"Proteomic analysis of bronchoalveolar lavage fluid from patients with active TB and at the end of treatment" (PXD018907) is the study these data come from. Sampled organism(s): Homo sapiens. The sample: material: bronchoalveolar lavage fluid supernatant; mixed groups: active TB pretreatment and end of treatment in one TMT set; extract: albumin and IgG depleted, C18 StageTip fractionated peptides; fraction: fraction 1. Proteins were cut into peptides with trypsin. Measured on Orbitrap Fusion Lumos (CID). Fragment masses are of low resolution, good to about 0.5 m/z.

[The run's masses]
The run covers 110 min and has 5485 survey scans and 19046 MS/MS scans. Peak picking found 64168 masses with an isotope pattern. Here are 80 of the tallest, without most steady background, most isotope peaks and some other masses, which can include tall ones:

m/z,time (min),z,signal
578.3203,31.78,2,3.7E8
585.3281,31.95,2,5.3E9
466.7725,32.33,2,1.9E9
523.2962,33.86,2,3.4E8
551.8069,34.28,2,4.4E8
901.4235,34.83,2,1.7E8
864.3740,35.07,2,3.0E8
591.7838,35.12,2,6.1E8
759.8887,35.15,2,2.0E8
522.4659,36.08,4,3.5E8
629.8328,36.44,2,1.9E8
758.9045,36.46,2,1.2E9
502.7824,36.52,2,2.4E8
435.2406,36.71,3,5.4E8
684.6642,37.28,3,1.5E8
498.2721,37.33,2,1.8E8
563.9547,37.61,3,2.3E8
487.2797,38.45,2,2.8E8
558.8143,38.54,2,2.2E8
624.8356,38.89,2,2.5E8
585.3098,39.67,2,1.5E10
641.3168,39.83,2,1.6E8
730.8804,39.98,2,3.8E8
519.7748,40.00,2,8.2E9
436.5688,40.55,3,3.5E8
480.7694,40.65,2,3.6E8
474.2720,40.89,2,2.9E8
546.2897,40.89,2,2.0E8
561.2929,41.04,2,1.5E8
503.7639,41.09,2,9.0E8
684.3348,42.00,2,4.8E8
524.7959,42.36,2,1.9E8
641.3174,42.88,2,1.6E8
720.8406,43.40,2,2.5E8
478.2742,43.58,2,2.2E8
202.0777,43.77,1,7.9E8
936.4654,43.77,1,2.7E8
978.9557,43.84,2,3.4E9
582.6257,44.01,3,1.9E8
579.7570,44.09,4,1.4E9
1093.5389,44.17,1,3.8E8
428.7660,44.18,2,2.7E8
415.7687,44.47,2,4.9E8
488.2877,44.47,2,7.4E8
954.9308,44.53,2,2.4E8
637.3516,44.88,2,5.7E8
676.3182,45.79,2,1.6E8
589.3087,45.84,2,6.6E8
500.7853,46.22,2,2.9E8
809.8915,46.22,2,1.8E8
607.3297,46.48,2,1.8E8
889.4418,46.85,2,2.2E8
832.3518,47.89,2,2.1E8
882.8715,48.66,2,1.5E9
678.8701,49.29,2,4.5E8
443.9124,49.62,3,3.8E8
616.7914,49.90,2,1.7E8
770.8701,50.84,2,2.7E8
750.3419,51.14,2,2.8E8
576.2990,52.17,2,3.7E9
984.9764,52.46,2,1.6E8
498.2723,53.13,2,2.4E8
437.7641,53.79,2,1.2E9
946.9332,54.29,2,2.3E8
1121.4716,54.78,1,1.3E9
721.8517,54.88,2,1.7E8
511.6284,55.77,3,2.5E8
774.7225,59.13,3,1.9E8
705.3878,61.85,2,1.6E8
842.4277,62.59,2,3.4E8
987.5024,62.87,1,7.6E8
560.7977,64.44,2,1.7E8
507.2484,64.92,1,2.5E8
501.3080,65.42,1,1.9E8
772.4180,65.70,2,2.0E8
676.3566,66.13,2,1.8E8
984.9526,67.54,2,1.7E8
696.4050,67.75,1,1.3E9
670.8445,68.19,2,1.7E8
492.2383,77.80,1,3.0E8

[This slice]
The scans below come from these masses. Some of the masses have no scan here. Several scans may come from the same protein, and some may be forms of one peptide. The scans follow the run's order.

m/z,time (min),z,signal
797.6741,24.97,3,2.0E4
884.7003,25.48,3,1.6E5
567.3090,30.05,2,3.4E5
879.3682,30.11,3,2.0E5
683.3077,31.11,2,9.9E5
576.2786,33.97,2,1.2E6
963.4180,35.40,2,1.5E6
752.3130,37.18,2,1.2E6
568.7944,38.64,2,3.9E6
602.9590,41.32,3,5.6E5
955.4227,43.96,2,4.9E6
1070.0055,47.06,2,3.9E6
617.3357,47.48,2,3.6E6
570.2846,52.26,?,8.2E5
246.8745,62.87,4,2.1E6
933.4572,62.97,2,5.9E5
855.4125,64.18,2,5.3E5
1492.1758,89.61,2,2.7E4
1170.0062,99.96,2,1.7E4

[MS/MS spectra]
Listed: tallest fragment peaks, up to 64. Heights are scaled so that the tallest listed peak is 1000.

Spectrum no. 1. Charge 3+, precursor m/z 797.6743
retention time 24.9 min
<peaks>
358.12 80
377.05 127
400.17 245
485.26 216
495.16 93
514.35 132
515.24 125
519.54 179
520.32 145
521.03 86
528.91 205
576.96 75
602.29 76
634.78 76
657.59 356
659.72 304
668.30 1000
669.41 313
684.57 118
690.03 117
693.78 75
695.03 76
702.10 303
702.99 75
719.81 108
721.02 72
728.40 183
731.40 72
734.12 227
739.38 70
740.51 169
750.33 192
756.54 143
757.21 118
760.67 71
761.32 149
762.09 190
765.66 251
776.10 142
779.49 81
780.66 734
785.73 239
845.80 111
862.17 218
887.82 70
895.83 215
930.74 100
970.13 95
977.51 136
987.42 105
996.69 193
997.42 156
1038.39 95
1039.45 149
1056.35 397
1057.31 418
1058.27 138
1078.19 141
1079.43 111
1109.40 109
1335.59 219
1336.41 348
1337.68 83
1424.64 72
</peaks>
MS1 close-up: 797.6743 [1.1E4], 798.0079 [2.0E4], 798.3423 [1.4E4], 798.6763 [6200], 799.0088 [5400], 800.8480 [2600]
Peak identities:
| m/z | ion |
|---|---|
| 400.17 | y3 +PQR |
| 514.35 | y4 +N |
| 761.32 | y6 +C(cam)S |
| 862.17 | y7 +T |
| 977.51 | y8 +D |
| 1078.19 | y9 +T |
| 1335.59 | y11 +PC(cam) |
| 668.30 | y11++ |
| 740.51 | y13++ +GS |
| 358.12 | b1 +(tmt)-Q |
| 495.16 | b2 +H |
| 485.26 | b6++ |
| 1056.35 | b7 +S |
| 528.91 | b7++ |
| 657.59 | b9++ +PC(cam) |
| 765.66 | b11++ +TD |
| 895.83 | b13++ +TC(cam) |
| 996.69 | b15++ +SN |
| 1109.40 | b17++ +PQ |
| 731.40 | y13-H2O++ |
| 1038.39 | b7-H2O |
| 1039.45 | b7-NH3 |
| 987.42 | b15-H2O++ |
Proposed sequence: (tmt)-QHQEC(cam)GSPC(cam)TDTC(cam)SNPQR, probability 99%
Source protein: Mucin-5B (MUC5B, Q9HC84)

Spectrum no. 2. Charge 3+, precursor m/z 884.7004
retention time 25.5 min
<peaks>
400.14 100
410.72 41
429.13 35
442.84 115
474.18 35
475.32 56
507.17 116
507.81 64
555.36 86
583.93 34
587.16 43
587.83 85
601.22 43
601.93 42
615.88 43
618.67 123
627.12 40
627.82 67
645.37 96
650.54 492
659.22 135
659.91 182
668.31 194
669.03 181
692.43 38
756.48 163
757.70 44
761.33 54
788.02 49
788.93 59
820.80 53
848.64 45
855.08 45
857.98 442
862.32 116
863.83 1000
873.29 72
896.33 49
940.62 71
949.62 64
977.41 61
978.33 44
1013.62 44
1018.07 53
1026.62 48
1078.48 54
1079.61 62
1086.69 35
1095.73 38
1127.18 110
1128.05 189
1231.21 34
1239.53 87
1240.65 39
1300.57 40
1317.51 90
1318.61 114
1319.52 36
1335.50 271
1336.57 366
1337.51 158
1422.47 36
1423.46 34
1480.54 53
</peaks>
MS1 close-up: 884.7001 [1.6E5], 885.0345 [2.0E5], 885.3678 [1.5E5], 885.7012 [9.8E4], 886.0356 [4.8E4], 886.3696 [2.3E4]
Against scan 1, this peptide measures about 261.08 Da heavier. Shared peaks include that scan's y3, y6, y7, y8, y9, y11 and y11++. Moved by the same mass, divided by the ion's charge: that scan's b2 to 756.48 (b4 here), b6++ to 615.88 (b8++ here), b7 to 1317.51 (b9 here), b9++ to 788.02 (b11++ here), b15++ to 1127.18 (b17++ here).
Peak identities:
| m/z | ion |
|---|---|
| 400.14 | y3 +PQR |
| 761.33 | y6 +C(cam)SN |
| 862.32 | y7 +T |
| 977.41 | y8 +D |
| 1078.48 | y9 +T |
| 1335.50 | y11 +PC(cam) |
| 668.31 | y11++ |
| 1422.47 | y12 +S |
| 756.48 | b4 |
| 442.84 | b5++ +Q |
| 507.17 | b6++ +E |
| 615.88 | b8++ +C(cam)G |
| 1317.51 | b9 +S |
| 788.02 | b11++ +PC(cam) |
| 1127.18 | b17++ |
| 1239.53 | b19++ +PQ |
| 474.18 | b2-NH3 |
| 1300.57 | b9-NH3 |
| 659.22 | b9++ or y11-H2O++ |
| 978.33 | y8 isotope |
| 1423.46 | y12 isotope |
Proposed sequence: (tmt)-NM(ox)QHQEC(cam)GSPC(cam)TDTC(cam)SNPQR, probability 98%
Source protein: Mucin-5B (MUC5B, Q9HC84)

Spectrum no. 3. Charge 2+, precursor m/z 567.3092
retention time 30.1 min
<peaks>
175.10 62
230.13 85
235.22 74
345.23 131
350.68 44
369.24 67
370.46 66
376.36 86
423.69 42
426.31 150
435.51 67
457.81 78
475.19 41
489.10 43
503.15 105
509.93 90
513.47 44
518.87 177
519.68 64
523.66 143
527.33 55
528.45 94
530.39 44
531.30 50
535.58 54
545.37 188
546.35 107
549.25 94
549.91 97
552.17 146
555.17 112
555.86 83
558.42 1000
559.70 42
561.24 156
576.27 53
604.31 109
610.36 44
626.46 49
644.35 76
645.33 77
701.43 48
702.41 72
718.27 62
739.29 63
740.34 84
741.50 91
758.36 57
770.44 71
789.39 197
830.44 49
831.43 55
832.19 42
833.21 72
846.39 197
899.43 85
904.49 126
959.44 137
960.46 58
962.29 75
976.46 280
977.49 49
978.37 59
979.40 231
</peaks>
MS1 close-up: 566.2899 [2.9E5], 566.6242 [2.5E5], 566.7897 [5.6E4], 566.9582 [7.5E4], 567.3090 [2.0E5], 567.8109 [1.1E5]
Peak identities:
| m/z | ion |
|---|---|
| 175.10 | y1 +R |
| 530.39 | y4 +NQI |
| 702.41 | y6 +AT |
| 789.39 | y7 +S |
| 345.23 | b1 +(tmt)-D |
| 503.15 | b3 +SA |
| 604.31 | b4 +T |
| 718.27 | b5 +N |
| 846.39 | b6 +Q |
| 959.44 | b7 +I |
| 475.19 | a3 |
| 576.27 | a4 |
| 558.42 | precursor-H2O++ |
| 960.46 | b7 isotope |
Proposed sequence: (tmt)-DSATNQIR, probability 99%
Source protein: Receptor-type tyrosine-protein phosphatase zeta (PTPRZ1, P23471)

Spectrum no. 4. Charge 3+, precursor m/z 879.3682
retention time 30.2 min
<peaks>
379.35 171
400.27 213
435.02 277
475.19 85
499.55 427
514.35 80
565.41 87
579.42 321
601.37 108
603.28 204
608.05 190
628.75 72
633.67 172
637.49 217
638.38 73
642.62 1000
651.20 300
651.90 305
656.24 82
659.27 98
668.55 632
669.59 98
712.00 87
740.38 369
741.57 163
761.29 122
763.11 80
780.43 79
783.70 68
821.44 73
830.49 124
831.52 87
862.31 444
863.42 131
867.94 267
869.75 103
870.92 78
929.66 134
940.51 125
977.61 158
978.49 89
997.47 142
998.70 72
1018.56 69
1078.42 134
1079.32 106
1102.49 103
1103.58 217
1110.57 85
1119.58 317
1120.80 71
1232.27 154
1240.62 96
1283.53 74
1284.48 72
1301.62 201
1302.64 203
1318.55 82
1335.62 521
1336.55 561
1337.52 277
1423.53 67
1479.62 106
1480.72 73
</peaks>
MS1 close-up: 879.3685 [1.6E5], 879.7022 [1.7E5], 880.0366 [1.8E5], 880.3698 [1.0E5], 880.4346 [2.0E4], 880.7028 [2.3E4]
Relative to scan 2, the neutral mass is about 16.00 Da lighter. The peaks in common include that scan's y3, y6, y7, y8, y9, y11 and y11++. Moved by the same mass, divided by the ion's charge: scan 2's b5++ to 435.02, b6++ to 499.55, b8++ to 608.05, b9 to 1301.62.
Peak identities:
| m/z | ion |
|---|---|
| 400.27 | y3 +PQR |
| 514.35 | y4 +N |
| 601.37 | y5 +S |
| 761.29 | y6 +C(cam) |
| 862.31 | y7 +T |
| 977.61 | y8 +D |
| 1078.42 | y9 +T |
| 1335.62 | y11 +PC(cam) |
| 668.55 | y11++ |
| 712.00 | y12++ +S |
| 1479.62 | y13 +G |
| 475.19 | b2 +(tmt)-NM |
| 603.28 | b3 +Q |
| 435.02 | b5++ +HQ |
| 997.47 | b6 +E |
| 499.55 | b6++ |
| 579.42 | b7++ +C(cam) |
| 608.05 | b8++ +G |
| 1301.62 | b9 +S |
| 651.20 | b9++ |
| 830.49 | b12++ +PC(cam)T |
| 1018.56 | b15++ +DTC(cam) |
| 1318.55 | y11-NH3 |
| 1283.53 | b9-H2O |
| 821.44 | b12-H2O++ |
| 929.66 | b14-H2O++ |
| 740.38 | b4 or y13++ |
| 863.42 | y7 isotope |
| 978.49 | y8 isotope |
| 1079.32 | y9 isotope |
| 1302.64 | b9 isotope |
| 1480.72 | y13 isotope |
Proposed sequence: (tmt)-NMQHQEC(cam)GSPC(cam)TDTC(cam)SNPQR, probability 99%
Source protein: Mucin-5B (MUC5B, Q9HC84)

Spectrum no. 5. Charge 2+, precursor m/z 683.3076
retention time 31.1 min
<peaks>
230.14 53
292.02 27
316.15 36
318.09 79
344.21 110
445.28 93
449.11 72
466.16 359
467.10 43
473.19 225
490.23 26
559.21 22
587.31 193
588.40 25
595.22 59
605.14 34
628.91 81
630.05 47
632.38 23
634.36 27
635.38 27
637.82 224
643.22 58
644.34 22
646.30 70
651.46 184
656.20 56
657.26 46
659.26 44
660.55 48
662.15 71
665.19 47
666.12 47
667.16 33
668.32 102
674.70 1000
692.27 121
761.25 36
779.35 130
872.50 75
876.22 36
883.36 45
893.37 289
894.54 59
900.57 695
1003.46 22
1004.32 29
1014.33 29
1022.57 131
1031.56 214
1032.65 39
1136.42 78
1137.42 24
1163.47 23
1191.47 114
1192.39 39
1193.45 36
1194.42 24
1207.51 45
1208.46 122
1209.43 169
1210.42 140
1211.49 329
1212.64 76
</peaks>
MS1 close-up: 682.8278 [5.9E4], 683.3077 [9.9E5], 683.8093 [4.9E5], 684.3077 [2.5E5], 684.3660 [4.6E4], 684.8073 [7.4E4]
Peak identities:
| m/z | ion |
|---|---|
| 466.16 | y3 +MC(cam)R |
| 595.22 | y4 +E |
| 692.27 | y5 +P |
| 779.35 | y6 +S |
| 893.37 | y7 +N |
| 1022.57 | y8 +E |
| 344.21 | b1 +(tmt)-N |
| 473.19 | b2 +E |
| 587.31 | b3 +N |
| 900.57 | b6 +SPE |
| 1031.56 | b7 +M |
| 1191.47 | b8 +C(cam) |
| 318.09 | y2-NH3 |
| 449.11 | y3-NH3 |
| 761.25 | y6-H2O |
| 1004.32 | y8-H2O |
| 883.36 | b6-NH3 |
| 316.15 | a1 |
| 445.28 | a2 |
| 646.30 | a4 |
| 1003.46 | a7 |
| 1163.47 | a8 |
| 674.70 | precursor-H2O++ |
| 467.10 | y3 isotope |
| 588.40 | b3 isotope |
| 894.54 | y7 isotope |
| 1032.65 | b7 isotope |
| 1192.39 | b8 isotope |
Proposed sequence: (tmt)-NENSPEMC(cam)R, probability 99%
Source protein: Tumor necrosis factor receptor superfamily member 10C (TNFRSF10C, O14798)

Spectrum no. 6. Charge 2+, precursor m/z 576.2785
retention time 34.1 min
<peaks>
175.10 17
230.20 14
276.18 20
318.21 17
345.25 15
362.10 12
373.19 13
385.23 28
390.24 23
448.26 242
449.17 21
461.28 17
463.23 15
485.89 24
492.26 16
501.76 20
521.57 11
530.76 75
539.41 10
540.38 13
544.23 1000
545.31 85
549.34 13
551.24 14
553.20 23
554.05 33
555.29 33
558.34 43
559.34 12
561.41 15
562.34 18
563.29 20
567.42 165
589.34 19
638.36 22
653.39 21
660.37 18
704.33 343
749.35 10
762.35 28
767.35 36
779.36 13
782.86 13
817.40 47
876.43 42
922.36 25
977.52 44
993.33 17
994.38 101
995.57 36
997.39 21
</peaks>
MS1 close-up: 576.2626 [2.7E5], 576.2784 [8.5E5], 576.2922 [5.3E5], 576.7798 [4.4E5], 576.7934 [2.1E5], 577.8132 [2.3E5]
Peak identities:
| m/z | ion |
|---|---|
| 175.10 | y1 +R |
| 448.26 | y3 +LC(cam) |
| 563.29 | y4 +D |
| 762.35 | y6 +AQ |
| 390.24 | b1 +(tmt)-C(cam) |
| 704.33 | b4 +AQD |
| 817.40 | b5 +L |
| 977.52 | b6 +C(cam) |
| 567.42 | precursor-H2O++ |
| 449.17 | y3 isotope |
Proposed sequence: (tmt)-C(cam)AQDLC(cam)R, probability 99%
Source protein: Mucin-5B (MUC5B, Q9HC84)

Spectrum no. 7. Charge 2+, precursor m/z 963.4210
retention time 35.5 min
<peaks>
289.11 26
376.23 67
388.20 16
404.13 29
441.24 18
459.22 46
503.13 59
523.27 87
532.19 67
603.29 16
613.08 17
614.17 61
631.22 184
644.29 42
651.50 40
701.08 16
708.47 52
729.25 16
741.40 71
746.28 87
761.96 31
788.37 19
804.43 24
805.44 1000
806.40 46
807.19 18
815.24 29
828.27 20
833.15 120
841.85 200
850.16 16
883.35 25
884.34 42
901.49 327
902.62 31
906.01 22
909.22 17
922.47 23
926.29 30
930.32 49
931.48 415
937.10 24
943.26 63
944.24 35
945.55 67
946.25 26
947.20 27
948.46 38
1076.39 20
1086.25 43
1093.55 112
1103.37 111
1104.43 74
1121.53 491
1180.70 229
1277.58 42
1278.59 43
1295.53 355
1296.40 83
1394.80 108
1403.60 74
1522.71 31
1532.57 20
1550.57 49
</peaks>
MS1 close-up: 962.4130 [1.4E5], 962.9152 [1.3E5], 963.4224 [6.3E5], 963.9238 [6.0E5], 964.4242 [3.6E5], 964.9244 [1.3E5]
Peak identities:
| m/z | ion |
|---|---|
| 523.27 | y2 +M(ox)K(tmt) |
| 651.50 | y3 +Q |
| 708.47 | y4 +G |
| 805.44 | y5 +P |
| 1093.55 | y7 +QC(cam) |
| 1180.70 | y8 +S |
| 1295.53 | y9 +D |
| 1394.80 | y10 +V |
| 1522.71 | y11 +Q |
| 761.96 | y11++ |
| 841.85 | y12++ +C(cam) |
| 906.01 | y13++ +Q |
| 404.13 | b3 +DQC(cam) |
| 532.19 | b4 +Q |
| 631.22 | b5 +V |
| 746.28 | b6 +D |
| 1121.53 | b9 +SQC(cam) |
| 1403.60 | b12 +PGQ |
| 1550.57 | b13 +M(ox) |
| 948.46 | y6-NH3 |
| 1076.39 | y7-NH3 |
| 1277.58 | y9-H2O |
| 1278.59 | y9-NH3 |
| 614.17 | b5-NH3 |
| 729.25 | b6-NH3 |
| 815.24 | b7-H2O |
| 943.26 | b8-H2O |
| 1103.37 | b9-H2O |
| 1532.57 | b13-H2O |
| 833.15 | b7 or y12-H2O++ |
| 806.40 | y5 isotope |
| 1296.40 | y9 isotope |
Proposed sequence: DQC(cam)QVDSQC(cam)PGQM(ox)K(tmt), probability 99%
Source protein: WAP four-disulfide core domain protein 2 (WFDC2, Q14508)

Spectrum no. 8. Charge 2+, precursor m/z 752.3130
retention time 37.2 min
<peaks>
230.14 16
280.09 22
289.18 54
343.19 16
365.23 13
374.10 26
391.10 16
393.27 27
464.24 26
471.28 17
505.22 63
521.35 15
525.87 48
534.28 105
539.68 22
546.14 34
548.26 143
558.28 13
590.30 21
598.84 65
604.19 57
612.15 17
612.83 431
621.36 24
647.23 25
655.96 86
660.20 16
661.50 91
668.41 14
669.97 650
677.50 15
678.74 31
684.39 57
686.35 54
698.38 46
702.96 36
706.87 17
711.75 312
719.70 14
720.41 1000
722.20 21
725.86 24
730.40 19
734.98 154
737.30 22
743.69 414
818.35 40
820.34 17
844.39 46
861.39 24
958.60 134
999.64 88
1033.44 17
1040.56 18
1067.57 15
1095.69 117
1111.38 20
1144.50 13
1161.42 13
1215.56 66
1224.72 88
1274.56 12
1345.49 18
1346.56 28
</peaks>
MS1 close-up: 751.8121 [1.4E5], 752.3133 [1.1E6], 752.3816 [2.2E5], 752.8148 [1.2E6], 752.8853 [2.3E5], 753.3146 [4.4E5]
Peak identities:
| m/z | ion |
|---|---|
| 280.09 | y2 +NM(ox) |
| 1111.38 | y9 |
| 393.27 | b1 +(tmt)-Y |
| 464.24 | b2 +A |
| 684.39 | b4 +GY |
| 844.39 | b5 +C(cam) |
| 958.60 | b6 +N |
| 1095.69 | b7 +H |
| 1224.72 | b8 +E |
| 612.83 | b8++ |
| 669.97 | b9++ +N |
| 743.69 | precursor-H2O++ |
Proposed sequence: (tmt)-YAGYC(cam)NHENM(ox), probability 99%
Source protein: Beta-hexosaminidase subunit beta (HEXB, P07686)

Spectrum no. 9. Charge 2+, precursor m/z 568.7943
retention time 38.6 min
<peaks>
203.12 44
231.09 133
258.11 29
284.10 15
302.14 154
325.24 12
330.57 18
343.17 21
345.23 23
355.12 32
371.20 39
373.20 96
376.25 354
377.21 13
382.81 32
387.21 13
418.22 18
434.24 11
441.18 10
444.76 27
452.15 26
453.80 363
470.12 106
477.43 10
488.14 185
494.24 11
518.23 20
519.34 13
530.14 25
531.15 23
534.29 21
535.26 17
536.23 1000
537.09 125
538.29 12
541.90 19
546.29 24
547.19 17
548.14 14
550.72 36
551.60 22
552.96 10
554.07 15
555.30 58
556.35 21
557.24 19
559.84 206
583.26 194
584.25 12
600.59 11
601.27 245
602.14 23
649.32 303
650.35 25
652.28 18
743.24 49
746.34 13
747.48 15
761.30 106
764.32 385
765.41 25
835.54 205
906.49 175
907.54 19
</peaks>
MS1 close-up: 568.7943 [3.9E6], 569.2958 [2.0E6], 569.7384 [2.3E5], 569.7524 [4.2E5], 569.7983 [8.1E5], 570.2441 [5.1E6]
Peak identities:
| m/z | ion |
|---|---|
| 376.25 | y1 +K(tmt) |
| 536.23 | y2 +C(cam) |
| 649.32 | y3 +L |
| 764.32 | y4 +D |
| 382.81 | y4++ |
| 835.54 | y5 +A |
| 906.49 | y6 +A |
| 453.80 | y6++ |
| 231.09 | b2 +TE |
| 302.14 | b3 +A |
| 373.20 | b4 +A |
| 488.14 | b5 +D |
| 601.27 | b6 +L |
| 761.30 | b7 +C(cam) |
| 444.76 | y6-H2O++ |
| 355.12 | b4-H2O |
| 470.12 | b5-H2O |
| 583.26 | b6-H2O |
| 743.24 | b7-H2O |
| 203.12 | a2 |
| 345.23 | a4 |
| 559.84 | precursor-H2O++ |
| 377.21 | y1 isotope |
| 537.09 | y2 isotope |
| 584.25 | b6-H2O isotope |
| 602.14 | b6 isotope |
| 650.35 | y3 isotope |
| 765.41 | y4 isotope |
| 907.54 | y6 isotope |
Proposed sequence: TEAADLC(cam)K(tmt), probability 99%
Source protein: CD44 antigen (CD44, P16070)

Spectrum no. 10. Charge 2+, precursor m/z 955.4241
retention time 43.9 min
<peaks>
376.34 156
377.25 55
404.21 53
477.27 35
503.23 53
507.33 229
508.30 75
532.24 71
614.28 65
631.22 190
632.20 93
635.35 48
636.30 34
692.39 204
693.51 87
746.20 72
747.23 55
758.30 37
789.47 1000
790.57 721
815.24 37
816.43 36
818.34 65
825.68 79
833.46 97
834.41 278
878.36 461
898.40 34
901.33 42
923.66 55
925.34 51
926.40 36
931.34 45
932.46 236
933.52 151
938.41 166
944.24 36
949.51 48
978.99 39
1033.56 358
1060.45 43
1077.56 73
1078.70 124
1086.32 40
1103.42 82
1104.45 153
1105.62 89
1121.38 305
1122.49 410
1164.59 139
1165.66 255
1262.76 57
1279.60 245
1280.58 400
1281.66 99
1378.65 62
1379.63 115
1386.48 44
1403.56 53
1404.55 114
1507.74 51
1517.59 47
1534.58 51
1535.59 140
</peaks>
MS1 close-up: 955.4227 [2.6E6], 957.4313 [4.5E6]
Relative to scan 7, this peptide measures about 15.99 Da lighter. Shared peaks include that scan's b3, b4, b5, b6, b9 and b12. Shifted by that mass: scan 7's b13 to 1534.58, y2 to 507.33, y3 to 635.35, y4 to 692.39, y5 to 789.47.
Peak identities:
| m/z | ion |
|---|---|
| 376.34 | y1 +K(tmt) |
| 507.33 | y2 +M |
| 635.35 | y3 +Q |
| 692.39 | y4 +G |
| 789.47 | y5 +P |
| 949.51 | y6 +C(cam) |
| 1077.56 | y7 +Q |
| 1164.59 | y8 +S |
| 1279.60 | y9 +D |
| 1378.65 | y10 +V |
| 404.21 | b3 +DQC(cam) |
| 532.24 | b4 +Q |
| 631.22 | b5 +V |
| 746.20 | b6 +D |
| 833.46 | b7 +S |
| 1121.38 | b9 +QC(cam) |
| 1403.56 | b12 +PGQ |
| 1534.58 | b13 +M |
| 932.46 | y6-NH3 |
| 1060.45 | y7-NH3 |
| 614.28 | b5-NH3 |
| 815.24 | b7-H2O |
| 1103.42 | b9-H2O |
| 1104.45 | b9-NH3 |
| 1386.48 | b12-NH3 |
| 1517.59 | b13-NH3 |
| 377.25 | y1 isotope |
| 508.30 | y2 isotope |
| 632.20 | b5 isotope |
| 693.51 | y4 isotope |
| 933.52 | y6-NH3 isotope |
| 1105.62 | b9-NH3 isotope |
Proposed sequence: DQC(cam)QVDSQC(cam)PGQMK(tmt), probability 99%
Source protein: WAP four-disulfide core domain protein 2 (WFDC2, Q14508)

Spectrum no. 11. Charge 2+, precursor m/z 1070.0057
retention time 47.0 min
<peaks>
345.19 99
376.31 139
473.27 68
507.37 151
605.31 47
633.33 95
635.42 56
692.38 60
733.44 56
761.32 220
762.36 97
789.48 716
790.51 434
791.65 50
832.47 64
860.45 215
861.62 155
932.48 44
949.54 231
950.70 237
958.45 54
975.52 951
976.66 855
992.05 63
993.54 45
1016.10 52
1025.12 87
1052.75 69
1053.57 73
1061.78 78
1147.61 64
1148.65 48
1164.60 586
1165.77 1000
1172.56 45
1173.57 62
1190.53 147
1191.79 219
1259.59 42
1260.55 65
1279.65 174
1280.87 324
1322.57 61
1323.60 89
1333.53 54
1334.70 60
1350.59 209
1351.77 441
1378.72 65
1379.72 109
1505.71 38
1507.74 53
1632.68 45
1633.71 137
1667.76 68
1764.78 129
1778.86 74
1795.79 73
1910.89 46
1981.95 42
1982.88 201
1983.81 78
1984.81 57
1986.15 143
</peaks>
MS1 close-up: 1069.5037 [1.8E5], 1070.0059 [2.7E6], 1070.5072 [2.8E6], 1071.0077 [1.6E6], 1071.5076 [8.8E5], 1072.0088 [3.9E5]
Against scan 10, the neutral mass is about 229.16 Da heavier. The peaks in common include scan 10's y2, y3, y4, y5, y6, y8, y9 and y10. Shifted by that mass: that scan's b3 to 633.33, b4 to 761.32, b5 to 860.45, b6 to 975.52, b9 to 1350.59.
Peak identities:
| m/z | ion |
|---|---|
| 376.31 | y1 +K(tmt) |
| 507.37 | y2 +M |
| 635.42 | y3 +Q |
| 692.38 | y4 +G |
| 789.48 | y5 +P |
| 949.54 | y6 +C(cam) |
| 1164.60 | y8 +SQ |
| 1279.65 | y9 +D |
| 1378.72 | y10 +V |
| 345.19 | b1 +(tmt)-D |
| 473.27 | b2 +Q |
| 633.33 | b3 +C(cam) |
| 761.32 | b4 +Q |
| 860.45 | b5 +V |
| 975.52 | b6 +D |
| 1190.53 | b8 +SQ |
| 1350.59 | b9 +C(cam) |
| 1632.68 | b12 +PGQ |
| 932.48 | y6-NH3 |
| 1147.61 | y8-NH3 |
| 958.45 | b6-NH3 |
| 1172.56 | b8-H2O |
| 1173.57 | b8-NH3 |
| 1333.53 | b9-NH3 |
| 605.31 | a3 |
| 733.44 | a4 |
| 832.47 | a5 |
| 1322.57 | a9 |
| 762.36 | b4 isotope |
| 790.51 | y5 isotope |
| 1148.65 | y8-NH3 isotope |
Proposed sequence: (tmt)-DQC(cam)QVDSQC(cam)PGQMK(tmt), probability 99%
Source protein: WAP four-disulfide core domain protein 2 (WFDC2, Q14508)

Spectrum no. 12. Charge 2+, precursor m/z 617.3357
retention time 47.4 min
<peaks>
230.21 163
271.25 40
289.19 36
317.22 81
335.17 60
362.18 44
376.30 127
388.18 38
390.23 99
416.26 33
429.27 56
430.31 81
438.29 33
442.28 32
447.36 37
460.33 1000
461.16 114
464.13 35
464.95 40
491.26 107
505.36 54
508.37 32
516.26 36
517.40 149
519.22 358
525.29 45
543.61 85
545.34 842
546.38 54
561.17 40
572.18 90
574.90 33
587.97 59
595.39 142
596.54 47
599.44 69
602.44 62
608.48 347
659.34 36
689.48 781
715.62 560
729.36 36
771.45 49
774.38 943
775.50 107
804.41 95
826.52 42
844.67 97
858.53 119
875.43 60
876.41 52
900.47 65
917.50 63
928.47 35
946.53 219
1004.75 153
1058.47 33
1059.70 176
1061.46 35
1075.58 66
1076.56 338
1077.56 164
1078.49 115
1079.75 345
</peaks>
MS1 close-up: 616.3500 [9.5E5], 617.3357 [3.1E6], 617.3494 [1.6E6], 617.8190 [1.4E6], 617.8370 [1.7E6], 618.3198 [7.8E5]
Peak identities:
| m/z | ion |
|---|---|
| 460.33 | y4 |
| 689.48 | y7 +GGD |
| 804.41 | y8 +D |
| 917.50 | y9 +L |
| 317.22 | b1 +(tmt)-S |
| 430.31 | b2 +L |
| 545.34 | b3 +D |
| 602.44 | b4 +G |
| 659.34 | b5 +G |
| 774.38 | b6 +D |
| 875.43 | b7 +T |
| 946.53 | b8 +A |
| 1059.70 | b9 +I |
| 271.25 | y2-NH3 |
| 442.28 | y4-H2O |
| 900.47 | y9-NH3 |
| 928.47 | b8-H2O |
| 289.19 | a1 |
| 517.40 | a3 |
| 608.48 | precursor-H2O++ |
| 461.16 | y4 isotope |
| 546.38 | b3 isotope |
| 775.50 | b6 isotope |
Proposed sequence: (tmt)-SLDGGDTAIR, probability 99%
Source protein: Mucin-5B (MUC5B, Q9HC84)

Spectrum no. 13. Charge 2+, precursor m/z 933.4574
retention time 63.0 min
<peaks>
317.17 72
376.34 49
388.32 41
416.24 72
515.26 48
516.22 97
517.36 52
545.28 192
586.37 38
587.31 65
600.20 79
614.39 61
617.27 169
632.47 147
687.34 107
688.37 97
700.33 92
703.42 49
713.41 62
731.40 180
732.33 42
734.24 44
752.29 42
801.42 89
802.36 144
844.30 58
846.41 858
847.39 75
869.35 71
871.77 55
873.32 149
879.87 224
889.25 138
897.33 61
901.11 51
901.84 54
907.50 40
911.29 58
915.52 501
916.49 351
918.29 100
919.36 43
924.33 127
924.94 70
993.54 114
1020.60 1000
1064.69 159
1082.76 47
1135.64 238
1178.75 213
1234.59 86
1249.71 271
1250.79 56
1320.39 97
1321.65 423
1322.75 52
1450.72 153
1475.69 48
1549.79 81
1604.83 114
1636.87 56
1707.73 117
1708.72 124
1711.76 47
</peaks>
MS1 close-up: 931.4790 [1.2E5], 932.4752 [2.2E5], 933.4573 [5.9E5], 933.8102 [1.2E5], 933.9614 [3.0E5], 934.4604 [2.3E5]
Peak identities:
| m/z | ion |
|---|---|
| 617.27 | y5 |
| 802.36 | y7 +NA |
| 873.32 | y8 +A |
| 1020.60 | y9 +F |
| 1135.64 | y10 +D |
| 1234.59 | y11 +V |
| 1321.65 | y12 +S |
| 1450.72 | y13 +E |
| 1549.79 | y14 +V |
| 317.17 | b1 +(tmt)-S |
| 416.24 | b2 +V |
| 545.28 | b3 +E |
| 632.47 | b4 +S |
| 731.40 | b5 +V |
| 846.41 | b6 +D |
| 993.54 | b7 +F |
| 1064.69 | b8 +A |
| 1178.75 | b9 +N |
| 1249.71 | b10 +A |
| 1475.69 | b12 +PE |
| 1604.83 | b13 +E |
| 600.20 | y5-NH3 |
| 614.39 | b4-H2O |
| 713.41 | b5-H2O |
| 388.32 | a2 |
| 703.42 | a5 |
| 924.33 | precursor-H2O++ |
| 732.33 | b5 isotope |
| 847.39 | b6 isotope |
| 1250.79 | b10 isotope |
| 1322.75 | y12 isotope |
Proposed sequence: (tmt)-SVESVDFANAPEESR, probability 99%
Source protein: Serpin B3 (SERPINB3, P29508)

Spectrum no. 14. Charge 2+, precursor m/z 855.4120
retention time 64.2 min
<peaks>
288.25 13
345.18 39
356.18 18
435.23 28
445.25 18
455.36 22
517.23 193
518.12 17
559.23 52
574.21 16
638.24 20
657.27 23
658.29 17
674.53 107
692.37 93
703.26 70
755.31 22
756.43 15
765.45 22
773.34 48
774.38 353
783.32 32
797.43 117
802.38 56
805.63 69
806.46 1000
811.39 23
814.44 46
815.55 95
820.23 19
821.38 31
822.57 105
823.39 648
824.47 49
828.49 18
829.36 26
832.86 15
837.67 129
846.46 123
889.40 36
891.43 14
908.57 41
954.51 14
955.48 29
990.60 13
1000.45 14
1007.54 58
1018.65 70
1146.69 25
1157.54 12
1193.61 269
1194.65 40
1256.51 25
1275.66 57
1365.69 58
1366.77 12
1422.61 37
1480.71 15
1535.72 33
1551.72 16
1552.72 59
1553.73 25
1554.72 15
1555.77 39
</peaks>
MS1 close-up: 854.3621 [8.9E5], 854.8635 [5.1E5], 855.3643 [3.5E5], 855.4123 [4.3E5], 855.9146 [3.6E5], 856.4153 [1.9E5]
Peak identities:
| m/z | ion |
|---|---|
| 288.25 | y2 +LR |
| 435.23 | y3 +F |
| 692.37 | y5 +QE |
| 821.38 | y6 +E |
| 908.57 | y7 +S |
| 1007.54 | y8 +V |
| 1193.61 | y10 +GE |
| 1365.69 | y12 +GD |
| 345.18 | b1 +(tmt)-D |
| 517.23 | b3 +GD |
| 703.26 | b5 +GE |
| 802.38 | b6 +V |
| 889.40 | b7 +S |
| 1018.65 | b8 +E |
| 1146.69 | b9 +Q |
| 1275.66 | b10 +E |
| 1422.61 | b11 +F |
| 1535.72 | b12 +L |
| 1000.45 | b8-H2O |
| 774.38 | a6 |
| 674.53 | y12-H2O++ or y5-H2O |
| 846.46 | precursor-H2O++ |
| 518.12 | b3 isotope |
| 1194.65 | y10 isotope |
| 1366.77 | y12 isotope |
Proposed sequence: (tmt)-DGDGEVSEQEFLR, probability 99%
Source protein: Centrin-2 (CETN2, P41208)

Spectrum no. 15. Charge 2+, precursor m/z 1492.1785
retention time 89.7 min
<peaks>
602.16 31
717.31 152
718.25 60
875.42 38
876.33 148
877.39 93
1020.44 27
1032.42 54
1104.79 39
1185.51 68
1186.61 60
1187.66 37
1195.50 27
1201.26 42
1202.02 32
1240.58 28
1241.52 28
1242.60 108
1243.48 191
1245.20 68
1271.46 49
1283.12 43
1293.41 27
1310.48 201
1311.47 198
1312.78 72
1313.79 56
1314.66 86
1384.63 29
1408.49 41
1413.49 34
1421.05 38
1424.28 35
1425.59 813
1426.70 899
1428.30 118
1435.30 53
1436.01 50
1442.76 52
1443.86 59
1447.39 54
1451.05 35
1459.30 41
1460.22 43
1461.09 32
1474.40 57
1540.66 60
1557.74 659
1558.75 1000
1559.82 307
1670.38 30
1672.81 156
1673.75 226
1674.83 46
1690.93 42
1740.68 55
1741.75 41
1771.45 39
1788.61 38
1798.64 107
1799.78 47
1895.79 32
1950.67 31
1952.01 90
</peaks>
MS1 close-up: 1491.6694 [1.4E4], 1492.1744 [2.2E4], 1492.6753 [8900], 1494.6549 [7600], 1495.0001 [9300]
Peak identities:
| m/z | ion |
|---|---|
| 876.33 | y8 |
| 1185.51 | y11 +PPD |
| 1242.60 | y12 +G |
| 1557.74 | y15 +PFA |
| 1672.81 | y16 +D |
| 602.16 | b4 |
| 717.31 | b5 +D |
| 1032.42 | b8 +GEE |
| 1195.50 | b9 +Y |
| 1310.48 | b10 +D |
| 1425.59 | b11 +D |
| 1740.68 | b14 +PFA |
| 1442.76 | y14-H2O |
| 1540.66 | y15-NH3 |
| 1408.49 | b11-NH3 |
| 875.42 | a7 |
| 718.25 | b5 isotope |
| 877.39 | y8 isotope |
| 1186.61 | y11 isotope |
| 1311.47 | b10 isotope |
| 1426.70 | b11 isotope |
| 1741.75 | b14 isotope |
Proposed sequence: (tmt)-GDAEDGEEYDDPFAGPPDTISLASER at M+1, probability 90%
Source protein: Src kinase-associated phosphoprotein 2 (SKAP2, O75563)

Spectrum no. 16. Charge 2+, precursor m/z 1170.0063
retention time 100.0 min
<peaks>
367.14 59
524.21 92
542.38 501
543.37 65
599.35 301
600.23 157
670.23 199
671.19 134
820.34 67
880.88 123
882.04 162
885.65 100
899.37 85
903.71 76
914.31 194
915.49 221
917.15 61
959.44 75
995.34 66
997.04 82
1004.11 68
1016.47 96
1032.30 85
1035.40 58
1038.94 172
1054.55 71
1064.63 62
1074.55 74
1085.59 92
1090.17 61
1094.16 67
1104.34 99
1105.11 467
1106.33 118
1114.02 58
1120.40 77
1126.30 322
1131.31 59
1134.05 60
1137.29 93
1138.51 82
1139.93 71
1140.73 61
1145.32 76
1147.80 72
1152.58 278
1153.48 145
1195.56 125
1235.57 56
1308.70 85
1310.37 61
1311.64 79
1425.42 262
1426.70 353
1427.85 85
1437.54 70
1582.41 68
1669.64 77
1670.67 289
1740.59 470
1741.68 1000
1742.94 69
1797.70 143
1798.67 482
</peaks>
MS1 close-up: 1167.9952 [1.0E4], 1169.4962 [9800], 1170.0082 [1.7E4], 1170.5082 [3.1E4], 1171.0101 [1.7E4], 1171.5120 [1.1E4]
Peak identities:
| m/z | ion |
|---|---|
| 542.38 | y5 |
| 599.35 | y6 +G |
| 670.23 | y7 +A |
| 914.31 | y9 +PF |
| 1032.30 | b8 |
| 1195.56 | b9 +Y |
| 1310.37 | b10 +D |
| 1425.42 | b11 +D |
| 1669.64 | b13 +PF |
| 1740.59 | b14 +A |
| 1797.70 | b15 +G |
| 524.21 | y5-H2O |
| 543.37 | y5 isotope |
| 600.23 | y6 isotope |
Proposed sequence: (tmt)-GDAEDGEEYDDPFAGPPDTI, probability 90%
Source protein: Src kinase-associated phosphoprotein 2 (SKAP2, O75563)

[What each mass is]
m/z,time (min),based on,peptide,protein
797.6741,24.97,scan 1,(tmt)-QHQEC(cam)GSPC(cam)TDTC(cam)SNPQR,MUC5B
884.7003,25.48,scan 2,(tmt)-NM(ox)QHQEC(cam)GSPC(cam)TDTC(cam)SNPQR,MUC5B
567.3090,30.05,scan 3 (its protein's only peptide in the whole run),(tmt)-DSATNQIR,PTPRZ1 (rests on one peptide)
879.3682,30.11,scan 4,(tmt)-NMQHQEC(cam)GSPC(cam)TDTC(cam)SNPQR,MUC5B
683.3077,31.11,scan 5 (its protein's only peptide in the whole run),(tmt)-NENSPEMC(cam)R,TNFRSF10C (rests on one peptide)
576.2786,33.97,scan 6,(tmt)-C(cam)AQDLC(cam)R,MUC5B
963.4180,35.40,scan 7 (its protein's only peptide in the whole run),DQC(cam)QVDSQC(cam)PGQM(ox)K(tmt),WFDC2 (rests on one peptide)
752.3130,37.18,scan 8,(tmt)-YAGYC(cam)NHENM(ox),HEXB
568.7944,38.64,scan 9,TEAADLC(cam)K(tmt),CD44
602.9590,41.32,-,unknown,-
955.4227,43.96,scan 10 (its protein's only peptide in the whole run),DQC(cam)QVDSQC(cam)PGQMK(tmt),WFDC2 (rests on one peptide)
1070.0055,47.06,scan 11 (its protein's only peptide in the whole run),(tmt)-DQC(cam)QVDSQC(cam)PGQMK(tmt),WFDC2 (rests on one peptide)
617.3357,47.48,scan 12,(tmt)-SLDGGDTAIR,MUC5B
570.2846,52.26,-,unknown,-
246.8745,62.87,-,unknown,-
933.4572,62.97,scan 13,(tmt)-SVESVDFANAPEESR,SERPINB3
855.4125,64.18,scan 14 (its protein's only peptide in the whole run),(tmt)-DGDGEVSEQEFLR,CETN2 (rests on one peptide)
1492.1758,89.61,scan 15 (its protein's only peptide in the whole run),(tmt)-GDAEDGEEYDDPFAGPPDTISLASER at M+1,SKAP2 (rests on one peptide)
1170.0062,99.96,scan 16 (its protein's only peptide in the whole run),(tmt)-GDAEDGEEYDDPFAGPPDTI,SKAP2 (rests on one peptide)

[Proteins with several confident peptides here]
- Scans 1, 2, 4, 6 and 12: 4 peptides of Mucin-5B (MUC5B, Q9HC84). These scans cover residues 287-293, 332-351 and 484-493 of its 5762 residues.
- Scans 15 and 16: 2 peptides of Src kinase-associated phosphoprotein 2 (SKAP2, O75563). These scans cover residues 67-92 of its 359 residues.